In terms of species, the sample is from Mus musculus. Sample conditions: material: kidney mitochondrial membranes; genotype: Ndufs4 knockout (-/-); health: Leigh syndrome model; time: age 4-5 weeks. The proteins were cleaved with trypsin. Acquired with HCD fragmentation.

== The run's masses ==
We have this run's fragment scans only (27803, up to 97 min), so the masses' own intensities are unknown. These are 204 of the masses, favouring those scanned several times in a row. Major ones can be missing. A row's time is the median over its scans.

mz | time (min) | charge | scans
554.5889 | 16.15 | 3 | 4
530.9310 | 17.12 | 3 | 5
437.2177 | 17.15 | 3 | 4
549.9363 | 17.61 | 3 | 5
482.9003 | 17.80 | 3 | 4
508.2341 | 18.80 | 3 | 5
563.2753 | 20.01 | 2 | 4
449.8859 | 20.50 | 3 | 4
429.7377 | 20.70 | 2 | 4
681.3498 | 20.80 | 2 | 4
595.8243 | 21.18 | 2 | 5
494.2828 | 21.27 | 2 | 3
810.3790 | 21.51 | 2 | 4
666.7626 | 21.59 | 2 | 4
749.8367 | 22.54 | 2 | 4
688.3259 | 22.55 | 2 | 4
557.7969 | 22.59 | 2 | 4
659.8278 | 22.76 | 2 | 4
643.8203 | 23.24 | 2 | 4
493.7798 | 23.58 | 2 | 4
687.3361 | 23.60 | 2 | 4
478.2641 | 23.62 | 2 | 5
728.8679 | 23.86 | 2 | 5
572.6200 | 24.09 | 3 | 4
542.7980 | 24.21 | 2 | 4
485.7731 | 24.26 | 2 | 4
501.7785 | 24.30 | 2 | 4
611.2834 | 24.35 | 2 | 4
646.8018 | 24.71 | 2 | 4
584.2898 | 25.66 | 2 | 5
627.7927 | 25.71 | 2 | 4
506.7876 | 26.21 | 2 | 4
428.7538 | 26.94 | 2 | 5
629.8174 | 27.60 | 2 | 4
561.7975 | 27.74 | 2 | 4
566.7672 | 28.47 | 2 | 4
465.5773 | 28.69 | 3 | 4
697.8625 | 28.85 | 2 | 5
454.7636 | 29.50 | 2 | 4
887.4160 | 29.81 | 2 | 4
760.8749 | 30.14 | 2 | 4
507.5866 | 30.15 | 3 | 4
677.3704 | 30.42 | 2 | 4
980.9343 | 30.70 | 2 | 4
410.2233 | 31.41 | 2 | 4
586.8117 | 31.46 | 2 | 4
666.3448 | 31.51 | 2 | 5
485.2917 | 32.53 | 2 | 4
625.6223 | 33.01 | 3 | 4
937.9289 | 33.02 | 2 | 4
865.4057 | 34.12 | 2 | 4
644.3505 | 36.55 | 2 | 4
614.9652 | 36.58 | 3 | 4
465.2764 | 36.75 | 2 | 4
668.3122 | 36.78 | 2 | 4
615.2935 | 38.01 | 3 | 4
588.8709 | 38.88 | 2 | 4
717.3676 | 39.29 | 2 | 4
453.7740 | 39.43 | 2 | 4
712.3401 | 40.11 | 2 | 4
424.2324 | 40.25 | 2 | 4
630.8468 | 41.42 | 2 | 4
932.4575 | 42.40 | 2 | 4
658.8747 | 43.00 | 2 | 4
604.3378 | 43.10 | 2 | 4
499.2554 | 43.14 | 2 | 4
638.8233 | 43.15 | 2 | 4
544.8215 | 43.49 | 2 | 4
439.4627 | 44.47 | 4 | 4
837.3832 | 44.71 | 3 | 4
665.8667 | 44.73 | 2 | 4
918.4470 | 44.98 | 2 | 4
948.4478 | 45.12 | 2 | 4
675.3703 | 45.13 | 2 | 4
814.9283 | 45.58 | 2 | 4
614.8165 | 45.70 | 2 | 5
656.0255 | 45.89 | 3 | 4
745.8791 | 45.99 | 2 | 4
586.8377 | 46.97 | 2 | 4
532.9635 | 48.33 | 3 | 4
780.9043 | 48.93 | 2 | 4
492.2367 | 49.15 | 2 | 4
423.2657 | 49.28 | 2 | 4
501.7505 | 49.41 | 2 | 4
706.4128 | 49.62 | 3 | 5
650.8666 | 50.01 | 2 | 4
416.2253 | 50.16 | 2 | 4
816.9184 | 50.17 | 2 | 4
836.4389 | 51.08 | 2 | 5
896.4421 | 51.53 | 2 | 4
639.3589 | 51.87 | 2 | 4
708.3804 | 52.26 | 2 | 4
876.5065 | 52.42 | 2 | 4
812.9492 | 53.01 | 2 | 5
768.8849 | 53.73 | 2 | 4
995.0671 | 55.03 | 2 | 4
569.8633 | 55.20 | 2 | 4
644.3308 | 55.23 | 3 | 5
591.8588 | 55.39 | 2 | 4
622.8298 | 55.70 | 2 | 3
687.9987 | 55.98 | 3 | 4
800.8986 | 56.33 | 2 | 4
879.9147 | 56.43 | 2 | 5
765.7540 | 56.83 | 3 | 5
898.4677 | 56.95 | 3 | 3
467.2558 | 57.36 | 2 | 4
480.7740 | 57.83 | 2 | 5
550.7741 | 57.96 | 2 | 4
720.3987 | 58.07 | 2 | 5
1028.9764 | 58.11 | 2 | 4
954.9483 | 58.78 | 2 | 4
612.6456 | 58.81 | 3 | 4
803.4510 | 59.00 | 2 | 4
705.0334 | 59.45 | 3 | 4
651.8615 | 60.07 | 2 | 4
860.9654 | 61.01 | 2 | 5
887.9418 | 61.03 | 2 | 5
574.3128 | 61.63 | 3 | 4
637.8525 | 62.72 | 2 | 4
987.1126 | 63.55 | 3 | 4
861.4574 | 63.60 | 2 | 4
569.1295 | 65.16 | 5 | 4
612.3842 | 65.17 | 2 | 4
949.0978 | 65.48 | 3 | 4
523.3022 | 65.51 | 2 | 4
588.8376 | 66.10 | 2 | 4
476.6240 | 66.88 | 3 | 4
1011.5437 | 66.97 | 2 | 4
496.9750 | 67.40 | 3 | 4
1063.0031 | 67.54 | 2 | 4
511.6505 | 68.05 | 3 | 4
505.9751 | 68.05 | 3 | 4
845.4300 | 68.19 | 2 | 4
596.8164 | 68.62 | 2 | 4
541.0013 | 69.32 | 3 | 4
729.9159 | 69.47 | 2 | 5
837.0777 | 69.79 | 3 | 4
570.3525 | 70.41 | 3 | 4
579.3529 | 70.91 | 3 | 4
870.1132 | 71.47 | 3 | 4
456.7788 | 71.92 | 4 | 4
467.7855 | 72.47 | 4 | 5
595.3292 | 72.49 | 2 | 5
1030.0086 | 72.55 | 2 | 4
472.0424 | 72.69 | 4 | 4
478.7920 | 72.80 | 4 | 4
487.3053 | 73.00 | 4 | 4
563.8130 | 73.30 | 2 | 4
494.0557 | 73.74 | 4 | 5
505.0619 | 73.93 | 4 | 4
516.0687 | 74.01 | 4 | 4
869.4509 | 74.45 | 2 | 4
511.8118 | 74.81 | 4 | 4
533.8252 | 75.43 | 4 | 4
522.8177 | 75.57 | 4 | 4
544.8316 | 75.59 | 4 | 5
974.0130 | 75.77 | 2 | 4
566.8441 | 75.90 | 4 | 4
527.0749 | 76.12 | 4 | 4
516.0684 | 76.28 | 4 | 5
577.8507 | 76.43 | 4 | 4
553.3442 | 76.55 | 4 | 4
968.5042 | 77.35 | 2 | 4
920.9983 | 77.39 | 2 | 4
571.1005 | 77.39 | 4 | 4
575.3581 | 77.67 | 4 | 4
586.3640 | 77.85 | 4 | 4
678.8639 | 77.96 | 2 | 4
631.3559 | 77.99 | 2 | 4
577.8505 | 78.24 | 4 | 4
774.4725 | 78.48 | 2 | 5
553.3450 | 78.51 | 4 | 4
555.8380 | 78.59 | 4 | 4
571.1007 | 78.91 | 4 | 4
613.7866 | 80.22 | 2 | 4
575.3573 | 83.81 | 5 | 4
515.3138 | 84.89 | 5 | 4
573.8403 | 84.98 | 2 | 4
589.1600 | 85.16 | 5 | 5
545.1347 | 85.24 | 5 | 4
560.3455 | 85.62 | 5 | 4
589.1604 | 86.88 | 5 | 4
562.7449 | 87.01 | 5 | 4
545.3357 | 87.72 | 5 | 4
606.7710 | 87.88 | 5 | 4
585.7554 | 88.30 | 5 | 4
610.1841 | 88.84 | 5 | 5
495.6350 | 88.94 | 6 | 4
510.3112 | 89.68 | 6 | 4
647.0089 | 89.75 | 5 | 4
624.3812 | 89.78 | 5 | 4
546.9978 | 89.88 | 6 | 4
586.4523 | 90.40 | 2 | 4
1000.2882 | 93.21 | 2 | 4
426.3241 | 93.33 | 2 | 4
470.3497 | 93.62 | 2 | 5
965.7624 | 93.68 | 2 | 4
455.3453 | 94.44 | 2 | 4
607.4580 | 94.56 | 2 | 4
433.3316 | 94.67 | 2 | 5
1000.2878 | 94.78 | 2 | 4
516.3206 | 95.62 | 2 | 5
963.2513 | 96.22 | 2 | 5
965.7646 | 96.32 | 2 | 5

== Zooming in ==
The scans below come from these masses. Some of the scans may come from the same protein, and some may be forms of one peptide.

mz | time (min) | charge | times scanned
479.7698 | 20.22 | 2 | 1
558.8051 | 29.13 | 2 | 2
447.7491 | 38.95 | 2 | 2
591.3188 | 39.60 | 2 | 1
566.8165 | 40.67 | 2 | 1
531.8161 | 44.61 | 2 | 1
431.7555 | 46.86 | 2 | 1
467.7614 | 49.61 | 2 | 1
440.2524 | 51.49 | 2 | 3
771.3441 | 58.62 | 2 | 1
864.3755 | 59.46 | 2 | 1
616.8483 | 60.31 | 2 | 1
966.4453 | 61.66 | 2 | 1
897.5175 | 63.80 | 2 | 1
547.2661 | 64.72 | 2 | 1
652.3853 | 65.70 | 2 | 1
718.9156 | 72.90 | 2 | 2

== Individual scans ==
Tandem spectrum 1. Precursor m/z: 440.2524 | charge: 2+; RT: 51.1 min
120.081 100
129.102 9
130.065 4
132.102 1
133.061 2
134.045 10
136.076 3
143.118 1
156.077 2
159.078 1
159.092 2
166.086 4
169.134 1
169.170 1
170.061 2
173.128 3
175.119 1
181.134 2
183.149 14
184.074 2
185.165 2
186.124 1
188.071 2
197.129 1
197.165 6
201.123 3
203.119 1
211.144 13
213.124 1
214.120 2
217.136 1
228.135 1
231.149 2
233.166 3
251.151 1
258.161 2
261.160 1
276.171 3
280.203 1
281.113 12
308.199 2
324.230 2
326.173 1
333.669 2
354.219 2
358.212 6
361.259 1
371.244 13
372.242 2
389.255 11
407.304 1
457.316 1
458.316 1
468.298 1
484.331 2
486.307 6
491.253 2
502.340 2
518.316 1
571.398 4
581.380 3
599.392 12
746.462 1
Ion assignments:
120.081 imm(F)
183.149 internal LP-CO
211.144 internal LP
371.244 b3-H2O
281.113 y2
599.392 b5
389.255 b3
134.045 y1
358.212 internal FLP
486.307 b4
571.398 a5
581.380 b5-H2O
233.166 internal FL-CO
276.171 b2
258.161 b2-H2O
324.230 internal LPL
491.253 y4
458.316 a4
261.160 internal FL
361.259 a3
468.298 b4-H2O
746.462 b6
Peptide call: KFLPLFD
Confidence: probable

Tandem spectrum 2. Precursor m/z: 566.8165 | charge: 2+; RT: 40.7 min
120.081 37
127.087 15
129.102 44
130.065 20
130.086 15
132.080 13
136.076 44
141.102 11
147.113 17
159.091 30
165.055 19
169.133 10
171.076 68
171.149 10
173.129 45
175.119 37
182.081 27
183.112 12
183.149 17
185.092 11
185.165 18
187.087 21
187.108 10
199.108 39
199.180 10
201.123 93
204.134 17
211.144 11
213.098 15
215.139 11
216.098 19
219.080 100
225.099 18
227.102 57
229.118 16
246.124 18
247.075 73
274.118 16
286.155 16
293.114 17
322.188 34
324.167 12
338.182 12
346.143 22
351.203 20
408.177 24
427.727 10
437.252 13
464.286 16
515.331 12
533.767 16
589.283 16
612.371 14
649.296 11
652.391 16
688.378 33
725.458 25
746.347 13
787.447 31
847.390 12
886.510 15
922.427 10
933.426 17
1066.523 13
Ion assignments:
129.102 a2
136.076 imm(Y)
182.081 y1
725.458 b7
408.177 y3
293.114 y2-H2O
612.371 b6
Peptide call: VGDKVLLPEY
Confidence: possible

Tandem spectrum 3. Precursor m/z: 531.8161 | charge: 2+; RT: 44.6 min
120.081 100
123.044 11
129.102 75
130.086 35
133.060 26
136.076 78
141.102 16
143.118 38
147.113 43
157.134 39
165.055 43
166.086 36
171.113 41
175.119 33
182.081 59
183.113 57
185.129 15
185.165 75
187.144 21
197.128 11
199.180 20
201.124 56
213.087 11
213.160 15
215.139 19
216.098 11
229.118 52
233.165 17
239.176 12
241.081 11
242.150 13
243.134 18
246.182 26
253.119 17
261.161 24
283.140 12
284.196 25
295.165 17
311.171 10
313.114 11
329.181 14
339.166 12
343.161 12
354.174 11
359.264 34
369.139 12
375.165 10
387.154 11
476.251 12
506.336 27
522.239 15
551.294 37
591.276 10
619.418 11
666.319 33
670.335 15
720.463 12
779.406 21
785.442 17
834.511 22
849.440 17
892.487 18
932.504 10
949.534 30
Ion assignments:
120.081 imm(F)
129.102 y1-H2O
201.124 a2
229.118 b2
147.113 y1
130.086 y1-NH3
359.264 y3
949.534 y8
506.336 y4
246.182 y2
834.511 y7
329.181 internal NTL
720.463 y6
476.251 internal NTLF
343.161 b3
619.418 y5
311.171 internal NTL-H2O
932.504 y8-NH3
Peptide call: LDNTLFLVK
Confidence: confident

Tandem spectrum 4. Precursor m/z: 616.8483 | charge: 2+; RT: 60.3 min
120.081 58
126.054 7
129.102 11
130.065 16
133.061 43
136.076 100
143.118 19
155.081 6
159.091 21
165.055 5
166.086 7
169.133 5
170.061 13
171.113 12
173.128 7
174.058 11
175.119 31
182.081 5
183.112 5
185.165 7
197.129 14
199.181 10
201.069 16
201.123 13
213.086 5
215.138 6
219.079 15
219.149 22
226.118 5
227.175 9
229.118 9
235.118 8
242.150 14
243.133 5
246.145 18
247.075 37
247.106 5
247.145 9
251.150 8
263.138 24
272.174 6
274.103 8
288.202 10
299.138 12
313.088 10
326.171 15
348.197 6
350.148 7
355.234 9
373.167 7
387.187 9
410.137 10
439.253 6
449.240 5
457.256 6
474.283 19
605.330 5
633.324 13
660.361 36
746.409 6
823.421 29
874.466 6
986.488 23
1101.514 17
Ion assignments:
120.081 imm(F)
133.061 y1
219.149 a2
246.145 y2
633.324 b6
355.234 internal IIQ
229.118 y2-NH3
387.187 internal TGDI
247.145 b2
274.103 internal TGD
746.409 b7
874.466 b8
605.330 a6
Peptide call: FVTGDIIQIIN
Confidence: probable

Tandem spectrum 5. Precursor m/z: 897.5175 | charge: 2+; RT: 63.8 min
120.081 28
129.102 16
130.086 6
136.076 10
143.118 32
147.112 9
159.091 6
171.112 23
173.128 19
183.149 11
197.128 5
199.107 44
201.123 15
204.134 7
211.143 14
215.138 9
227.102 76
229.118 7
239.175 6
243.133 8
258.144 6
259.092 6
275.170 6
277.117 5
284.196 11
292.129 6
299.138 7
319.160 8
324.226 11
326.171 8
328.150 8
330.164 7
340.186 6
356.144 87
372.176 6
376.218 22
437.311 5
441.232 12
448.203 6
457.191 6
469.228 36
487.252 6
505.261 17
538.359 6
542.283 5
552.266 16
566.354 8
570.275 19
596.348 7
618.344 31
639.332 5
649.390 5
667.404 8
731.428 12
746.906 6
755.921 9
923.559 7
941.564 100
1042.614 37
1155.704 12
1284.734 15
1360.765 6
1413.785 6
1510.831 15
Ion assignments:
941.564 y8
356.144 internal PEE
1042.614 y9
469.228 internal LPEE
143.118 a2
618.344 y5
171.112 b2
376.218 y3
570.275 internal PEELT
505.261 y4
129.102 y1-H2O
1510.831 y13
1284.734 y11
441.232 internal ELTP
1155.704 y10
731.428 y6
324.226 internal LLP
284.196 b3
147.112 y1
755.921 y13^2
566.354 internal PLILE
667.404 internal PLILET
923.559 y8-H2O
258.144 y2-NH3
1413.785 y12
487.252 y4-H2O
372.176 internal EEL
340.186 internal LPE
130.086 y1-NH3
275.170 y2
437.311 internal PLIL
639.332 b6
Peptide call: GLLPEELTPLILETQK
Confidence: confident

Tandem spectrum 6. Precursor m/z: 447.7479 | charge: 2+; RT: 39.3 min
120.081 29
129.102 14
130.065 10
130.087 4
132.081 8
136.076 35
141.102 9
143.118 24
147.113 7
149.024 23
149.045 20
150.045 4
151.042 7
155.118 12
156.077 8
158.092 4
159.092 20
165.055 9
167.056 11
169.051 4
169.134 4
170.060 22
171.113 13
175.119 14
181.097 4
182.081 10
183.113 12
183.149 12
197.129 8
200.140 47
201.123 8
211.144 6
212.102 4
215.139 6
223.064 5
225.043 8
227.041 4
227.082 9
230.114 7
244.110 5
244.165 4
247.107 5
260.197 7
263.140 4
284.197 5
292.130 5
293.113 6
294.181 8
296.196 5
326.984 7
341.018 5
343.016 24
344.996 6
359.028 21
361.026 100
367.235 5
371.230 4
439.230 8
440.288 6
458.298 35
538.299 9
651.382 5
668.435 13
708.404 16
Ion assignments:
136.076 imm(Y)
159.092 imm(W)
708.404 y6
175.119 y1
538.299 y4
439.230 y3
651.382 y5
244.110 b2
158.092 y1-NH3
Peptide call: WGLVTYR
Confidence: probable

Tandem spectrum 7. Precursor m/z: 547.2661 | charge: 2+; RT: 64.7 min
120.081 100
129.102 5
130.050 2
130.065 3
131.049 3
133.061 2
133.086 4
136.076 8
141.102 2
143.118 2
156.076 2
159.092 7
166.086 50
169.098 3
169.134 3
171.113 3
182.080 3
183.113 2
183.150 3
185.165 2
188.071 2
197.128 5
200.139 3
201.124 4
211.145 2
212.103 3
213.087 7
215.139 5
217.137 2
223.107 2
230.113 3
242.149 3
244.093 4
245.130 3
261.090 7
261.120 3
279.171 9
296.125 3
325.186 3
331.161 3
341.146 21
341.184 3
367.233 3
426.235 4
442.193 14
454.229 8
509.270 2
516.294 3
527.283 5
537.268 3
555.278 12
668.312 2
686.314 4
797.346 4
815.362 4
Ion assignments:
120.081 imm(F)
166.086 y1
341.146 internal PDQ
442.193 b4
555.278 b5
279.171 y2
454.229 internal PDQI
213.087 internal PD
261.090 internal ME
527.283 a5
797.346 b7-H2O
815.362 b7
686.314 b6
244.093 internal DQ
242.149 internal QI
296.125 b3-H2O
537.268 b5-H2O
171.113 a2
245.130 internal IM
668.312 b6-H2O
217.137 internal IM-CO
Peptide call: TPDQIMELF
Confidence: confident

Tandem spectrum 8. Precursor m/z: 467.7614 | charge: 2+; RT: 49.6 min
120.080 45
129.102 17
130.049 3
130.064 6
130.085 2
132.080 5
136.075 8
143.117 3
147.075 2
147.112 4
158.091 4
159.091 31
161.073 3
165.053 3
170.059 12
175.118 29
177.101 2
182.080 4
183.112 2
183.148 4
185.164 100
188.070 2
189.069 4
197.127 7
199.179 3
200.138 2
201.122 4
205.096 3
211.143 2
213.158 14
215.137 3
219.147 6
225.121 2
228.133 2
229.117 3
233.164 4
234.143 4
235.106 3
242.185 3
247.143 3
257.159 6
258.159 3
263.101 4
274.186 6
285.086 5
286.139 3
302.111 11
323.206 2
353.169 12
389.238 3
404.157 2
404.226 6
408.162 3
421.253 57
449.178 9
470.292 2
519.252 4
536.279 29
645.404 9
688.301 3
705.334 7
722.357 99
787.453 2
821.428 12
Ion assignments:
185.164 a2
722.357 y5
421.253 y3
120.080 imm(F)
159.091 imm(W)
536.279 y4
175.118 y1
213.158 b2
353.169 y5-NH3^2
821.428 y6
302.111 internal WD
449.178 internal WDF
705.334 y5-NH3
257.159 y2-NH3
404.226 y3-NH3
274.186 y2
219.147 internal FV-CO
158.091 y1-NH3
263.101 internal DF
519.252 y4-NH3
247.143 internal FV
235.106 internal DF-CO
Peptide call: LVWDFVR
Confidence: confident

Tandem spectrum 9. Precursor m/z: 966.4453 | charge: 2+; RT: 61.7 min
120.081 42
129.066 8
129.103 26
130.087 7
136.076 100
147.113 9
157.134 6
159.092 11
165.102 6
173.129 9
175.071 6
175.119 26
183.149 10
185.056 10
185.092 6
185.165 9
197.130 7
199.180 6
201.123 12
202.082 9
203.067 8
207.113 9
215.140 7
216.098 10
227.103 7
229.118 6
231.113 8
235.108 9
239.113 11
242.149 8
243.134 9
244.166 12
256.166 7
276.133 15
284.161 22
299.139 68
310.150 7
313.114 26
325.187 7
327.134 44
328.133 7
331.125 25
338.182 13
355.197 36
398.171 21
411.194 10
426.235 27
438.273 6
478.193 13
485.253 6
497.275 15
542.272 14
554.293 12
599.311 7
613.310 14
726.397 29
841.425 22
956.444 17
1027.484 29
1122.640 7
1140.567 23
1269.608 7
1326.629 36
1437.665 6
Ion assignments:
136.076 imm(Y)
120.081 imm(F)
1326.629 y12
726.397 y6
1027.484 y9
313.114 b3-H2O
175.119 y1
331.125 b3
1140.567 y10
841.425 y7
956.444 y8
276.133 internal QF
542.272 y4
613.310 y5
338.182 y2
478.193 b4
201.123 internal DL-CO
185.056 b2-H2O
216.098 internal SQ
243.134 internal EL
242.149 internal LAG
129.066 internal AG
203.067 b2
215.140 internal EL-CO
1269.608 y11
1437.665 y13-NH3
175.071 a2
485.253 y3
229.118 internal DL
Peptide call: DSQFQGELADDLAGFYR
Confidence: confident

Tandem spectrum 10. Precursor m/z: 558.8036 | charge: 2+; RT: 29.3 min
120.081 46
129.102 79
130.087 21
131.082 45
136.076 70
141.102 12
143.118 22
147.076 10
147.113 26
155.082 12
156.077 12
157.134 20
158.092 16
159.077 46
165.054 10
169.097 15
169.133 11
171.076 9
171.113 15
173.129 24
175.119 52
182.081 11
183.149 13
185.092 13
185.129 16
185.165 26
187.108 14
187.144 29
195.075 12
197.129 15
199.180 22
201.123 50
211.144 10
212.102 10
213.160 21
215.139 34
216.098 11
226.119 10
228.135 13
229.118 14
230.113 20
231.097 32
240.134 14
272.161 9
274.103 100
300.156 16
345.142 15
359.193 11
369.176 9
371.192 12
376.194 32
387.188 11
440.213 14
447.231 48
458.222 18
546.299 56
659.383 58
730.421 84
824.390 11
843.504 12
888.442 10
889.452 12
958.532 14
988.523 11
Ion assignments:
274.103 b3
730.421 y8
659.383 y7
546.299 y6
175.119 y1
447.231 y5
159.077 b2
131.082 a2
376.194 y4
458.222 b5
158.092 y1-NH3
300.156 internal ADI
440.213 b5-H2O
958.532 y10
228.135 internal VAG
843.504 y9
371.192 internal ADIA
387.188 b4
359.193 a4
369.176 b4-H2O
Peptide call: SADIALVAGGSR
Confidence: confident

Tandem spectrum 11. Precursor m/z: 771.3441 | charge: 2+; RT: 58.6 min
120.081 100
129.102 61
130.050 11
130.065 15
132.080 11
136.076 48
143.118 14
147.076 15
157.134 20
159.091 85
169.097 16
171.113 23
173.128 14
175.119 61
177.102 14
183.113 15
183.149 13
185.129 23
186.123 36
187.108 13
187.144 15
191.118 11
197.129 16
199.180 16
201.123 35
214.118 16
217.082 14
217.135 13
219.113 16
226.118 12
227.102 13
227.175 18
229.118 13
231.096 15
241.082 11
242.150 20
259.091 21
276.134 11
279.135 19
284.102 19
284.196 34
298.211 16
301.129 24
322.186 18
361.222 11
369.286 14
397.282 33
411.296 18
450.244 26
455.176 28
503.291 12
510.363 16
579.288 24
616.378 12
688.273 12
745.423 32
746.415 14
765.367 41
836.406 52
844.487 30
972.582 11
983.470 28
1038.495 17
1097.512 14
Ion assignments:
120.081 imm(F)
159.091 imm(W)
175.119 y1
836.406 y6
765.367 y5
983.470 y7
450.244 y3
579.288 y4
259.091 b2
322.186 y2
231.096 a2
1097.512 y8
688.273 b5-H2O
241.082 b2-H2O
Peptide call: EEWNFAWEQFR
Confidence: confident

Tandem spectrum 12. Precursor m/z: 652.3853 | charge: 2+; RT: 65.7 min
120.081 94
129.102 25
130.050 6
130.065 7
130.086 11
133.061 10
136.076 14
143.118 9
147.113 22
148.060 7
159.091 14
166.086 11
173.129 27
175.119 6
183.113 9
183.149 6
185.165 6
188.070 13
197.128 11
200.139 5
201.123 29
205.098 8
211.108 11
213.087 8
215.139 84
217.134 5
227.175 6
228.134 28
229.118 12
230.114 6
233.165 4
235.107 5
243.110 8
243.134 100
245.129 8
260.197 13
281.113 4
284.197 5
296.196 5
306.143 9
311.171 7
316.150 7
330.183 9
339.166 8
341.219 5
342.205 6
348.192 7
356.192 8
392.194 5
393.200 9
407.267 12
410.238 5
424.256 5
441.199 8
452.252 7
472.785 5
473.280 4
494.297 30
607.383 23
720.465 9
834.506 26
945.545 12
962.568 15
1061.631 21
Ion assignments:
243.134 b2
120.081 imm(F)
215.139 a2
494.297 y4
201.123 internal LS
228.134 internal VQ
173.129 internal LS-CO
834.506 y7
129.102 y1-H2O
607.383 y5
147.113 y1
1061.631 y9
962.568 y8
260.197 y2
407.267 y3
945.545 y8-NH3
229.118 internal EV
130.086 y1-NH3
211.108 internal EV-H2O
183.113 internal LS-H2O
330.183 internal LSF-H2O
720.465 y6
356.192 internal QNI
243.110 internal QN
348.192 internal LSF
452.252 b4-H2O
342.205 b3
227.175 internal IL
235.107 internal SF
200.139 internal VQ-CO
341.219 internal NIL
472.785 y8-H2O^2
Peptide call: LEVQNILSFLK
Confidence: confident

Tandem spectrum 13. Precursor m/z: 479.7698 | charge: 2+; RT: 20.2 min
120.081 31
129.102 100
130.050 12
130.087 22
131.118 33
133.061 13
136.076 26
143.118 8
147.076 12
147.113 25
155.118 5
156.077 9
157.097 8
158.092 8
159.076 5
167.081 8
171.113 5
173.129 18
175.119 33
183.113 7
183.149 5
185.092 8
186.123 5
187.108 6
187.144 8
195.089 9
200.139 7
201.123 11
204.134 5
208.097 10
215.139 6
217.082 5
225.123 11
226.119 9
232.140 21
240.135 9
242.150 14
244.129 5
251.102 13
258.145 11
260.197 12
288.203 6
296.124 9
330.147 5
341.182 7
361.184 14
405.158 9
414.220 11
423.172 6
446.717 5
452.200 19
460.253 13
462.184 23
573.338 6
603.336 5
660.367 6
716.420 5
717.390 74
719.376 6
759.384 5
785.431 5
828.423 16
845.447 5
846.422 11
Ion assignments:
717.390 y7
175.119 y1
232.140 y2
828.423 y8-NH3
361.184 y3
242.150 b2
460.253 y4
414.220 y8-H2O^2
225.123 b2-NH3
258.145 internal GSL
240.135 internal GSL-H2O
158.092 y1-NH3
660.367 y6
573.338 y5
845.447 y8
Peptide call: LQGSLVEGR
Confidence: confident

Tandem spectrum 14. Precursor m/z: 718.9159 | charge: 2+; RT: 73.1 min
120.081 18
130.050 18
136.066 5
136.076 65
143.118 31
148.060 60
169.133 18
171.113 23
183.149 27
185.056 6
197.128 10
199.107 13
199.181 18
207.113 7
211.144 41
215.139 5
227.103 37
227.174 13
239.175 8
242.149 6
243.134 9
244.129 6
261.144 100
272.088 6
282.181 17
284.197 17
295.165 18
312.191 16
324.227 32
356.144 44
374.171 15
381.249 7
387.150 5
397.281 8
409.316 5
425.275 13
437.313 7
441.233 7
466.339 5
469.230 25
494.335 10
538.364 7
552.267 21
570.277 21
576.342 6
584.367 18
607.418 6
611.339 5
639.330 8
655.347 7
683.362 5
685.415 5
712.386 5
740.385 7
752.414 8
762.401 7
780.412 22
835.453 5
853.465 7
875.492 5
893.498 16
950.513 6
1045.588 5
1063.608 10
Against scan 5, this peptide measures about 357.20 Da lighter. The peaks in common include scan 5's b2, b3 and b6. Moved by the same mass: scan 5's y4 to 148.060 (y1 here), y5 to 261.144 (y2 here), y8 to 584.367 (y5 here), y9 to 685.415 (y6 here).
Ion assignments:
261.144 y2
148.060 y1
356.144 internal PEE
324.227 internal LLP
143.118 a2
469.230 internal LPEE
171.113 b2
570.277 internal PEELT
584.367 y5
130.050 y1-H2O
284.197 b3
312.191 internal LTP
425.275 internal LTPL
1063.608 b10
243.134 y2-H2O
639.330 b6
752.414 b7
441.233 internal ELTP
437.313 internal PLIL
853.465 b8
381.249 b4
950.513 b9
685.415 y6
611.339 a6
835.453 b8-H2O
1045.588 b10-H2O
Peptide call: GLLPEELTPLILE
Confidence: confident

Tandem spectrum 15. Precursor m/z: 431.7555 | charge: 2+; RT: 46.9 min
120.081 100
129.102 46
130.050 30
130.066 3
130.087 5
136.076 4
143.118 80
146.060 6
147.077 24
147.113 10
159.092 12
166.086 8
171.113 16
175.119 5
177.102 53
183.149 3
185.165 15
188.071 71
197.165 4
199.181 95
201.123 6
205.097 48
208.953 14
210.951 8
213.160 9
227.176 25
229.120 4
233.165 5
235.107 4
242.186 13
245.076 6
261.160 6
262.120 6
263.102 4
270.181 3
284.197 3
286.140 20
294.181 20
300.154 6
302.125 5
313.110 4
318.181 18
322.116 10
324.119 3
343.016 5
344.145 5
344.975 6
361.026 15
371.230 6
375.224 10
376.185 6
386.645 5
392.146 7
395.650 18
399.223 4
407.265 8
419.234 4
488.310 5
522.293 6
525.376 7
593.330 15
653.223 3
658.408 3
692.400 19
Ion assignments:
120.081 imm(F)
143.118 a2
129.102 y1-H2O
294.181 y2
286.140 internal VAD
692.400 y6
171.113 b2
593.330 y5
242.186 a3
147.113 y1
407.265 y3
300.154 internal ADL
522.293 y4
376.185 internal DLF
130.087 y1-NH3
399.223 internal IVAD
270.181 b3
284.197 internal IVA
Peptide call: GIVADLFK
Confidence: probable

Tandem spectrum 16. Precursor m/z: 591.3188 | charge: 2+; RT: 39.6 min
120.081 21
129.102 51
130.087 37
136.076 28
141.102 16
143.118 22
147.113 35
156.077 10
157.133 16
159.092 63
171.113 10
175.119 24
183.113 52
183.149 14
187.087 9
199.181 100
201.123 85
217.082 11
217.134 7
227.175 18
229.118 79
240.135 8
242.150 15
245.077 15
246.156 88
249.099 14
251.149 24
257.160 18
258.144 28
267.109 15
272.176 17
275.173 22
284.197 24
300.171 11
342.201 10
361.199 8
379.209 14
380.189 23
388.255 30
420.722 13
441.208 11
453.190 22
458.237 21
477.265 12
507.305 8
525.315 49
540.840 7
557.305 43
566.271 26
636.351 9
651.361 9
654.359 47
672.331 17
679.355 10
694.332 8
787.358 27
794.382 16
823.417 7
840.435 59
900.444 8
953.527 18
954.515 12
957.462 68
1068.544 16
Ion assignments:
201.123 a2
229.118 b2
159.092 imm(W)
840.435 y6
129.102 y1-H2O
525.315 y4
654.359 y5
130.087 y1-NH3
147.113 y1
388.255 y3
258.144 y2-NH3
566.271 internal LWEH
275.173 y2
453.190 internal WEH
257.160 y2-H2O
953.527 y7
794.382 b6
1068.544 y8
379.209 internal HLQ
420.722 y6^2
477.265 y7^2
342.201 b3
636.351 y5-H2O
507.305 y4-H2O
823.417 y6-NH3
Peptide call: LDLWEHLQK
Confidence: confident

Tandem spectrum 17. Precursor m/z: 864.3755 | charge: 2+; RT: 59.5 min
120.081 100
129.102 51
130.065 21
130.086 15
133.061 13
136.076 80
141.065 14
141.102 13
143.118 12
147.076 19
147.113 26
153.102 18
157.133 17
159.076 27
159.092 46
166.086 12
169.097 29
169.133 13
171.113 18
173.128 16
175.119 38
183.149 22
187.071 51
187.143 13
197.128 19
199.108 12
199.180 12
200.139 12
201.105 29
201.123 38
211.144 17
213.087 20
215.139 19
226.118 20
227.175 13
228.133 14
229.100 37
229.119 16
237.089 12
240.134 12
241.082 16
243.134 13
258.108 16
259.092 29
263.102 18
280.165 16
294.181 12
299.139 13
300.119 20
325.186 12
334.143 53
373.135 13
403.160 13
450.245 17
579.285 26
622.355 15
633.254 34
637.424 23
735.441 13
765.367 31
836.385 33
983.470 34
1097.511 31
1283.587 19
Compared with scan 11, the neutral mass is about 186.06 Da heavier. The peaks in common include scan 11's y1, y3, y4, y5, y7 and y8.
Ion assignments:
120.081 imm(F)
187.071 b2
159.092 imm(W)
175.119 y1
983.470 y7
1097.511 y8
765.367 y5
159.076 a2
579.285 y4
1283.587 y9
450.245 y3
Peptide call: GEEEWNFAWEQFR
Confidence: confident

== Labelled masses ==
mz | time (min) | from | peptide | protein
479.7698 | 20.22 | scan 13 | LQGSLVEGR | Anpep
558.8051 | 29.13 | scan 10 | SADIALVAGGSR | Mrpl2
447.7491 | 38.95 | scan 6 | WGLVTYR | Anpep (or a close relative)
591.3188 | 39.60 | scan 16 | LDLWEHLQK | Anpep
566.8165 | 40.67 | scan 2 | VGDKVLLPEY (only a guess) | Hspe1, if the peptide is right
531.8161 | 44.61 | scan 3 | LDNTLFLVK | Anpep
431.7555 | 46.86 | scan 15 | GIVADLFK | Etfa
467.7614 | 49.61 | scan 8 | LVWDFVR | Anpep
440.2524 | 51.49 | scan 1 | KFLPLFD | Hspe1
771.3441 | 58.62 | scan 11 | EEWNFAWEQFR | Anpep
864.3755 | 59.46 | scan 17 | GEEEWNFAWEQFR | Anpep
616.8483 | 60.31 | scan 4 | FVTGDIIQIIN | Mpp1
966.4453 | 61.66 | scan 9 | DSQFQGELADDLAGFYR | Anpep
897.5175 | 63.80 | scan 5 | GLLPEELTPLILETQK | Etfa
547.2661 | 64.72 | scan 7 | TPDQIMELF | Anpep
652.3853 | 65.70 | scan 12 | LEVQNILSFLK | Fermt2
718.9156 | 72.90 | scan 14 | GLLPEELTPLILE | Etfa

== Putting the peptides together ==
- Scans 3, 6, 7, 8, 9, 11, 13, 16 and 17: 9 peptides of Aminopeptidase N (Anpep, P97449). These scans cover residues 166-174, 179-195, 356-362, 463-471, 514-522, 679-687, 804-816 and 874-880 of its 966 residues. 1 of the peptides could also come from a close relative.
- Scans 5, 14 and 15: 3 peptides of Electron transfer flavoprotein subunit alpha, mitochondrial (Etfa, Q99LC5). These scans cover residues 86-101 and 314-321 of its 333 residues.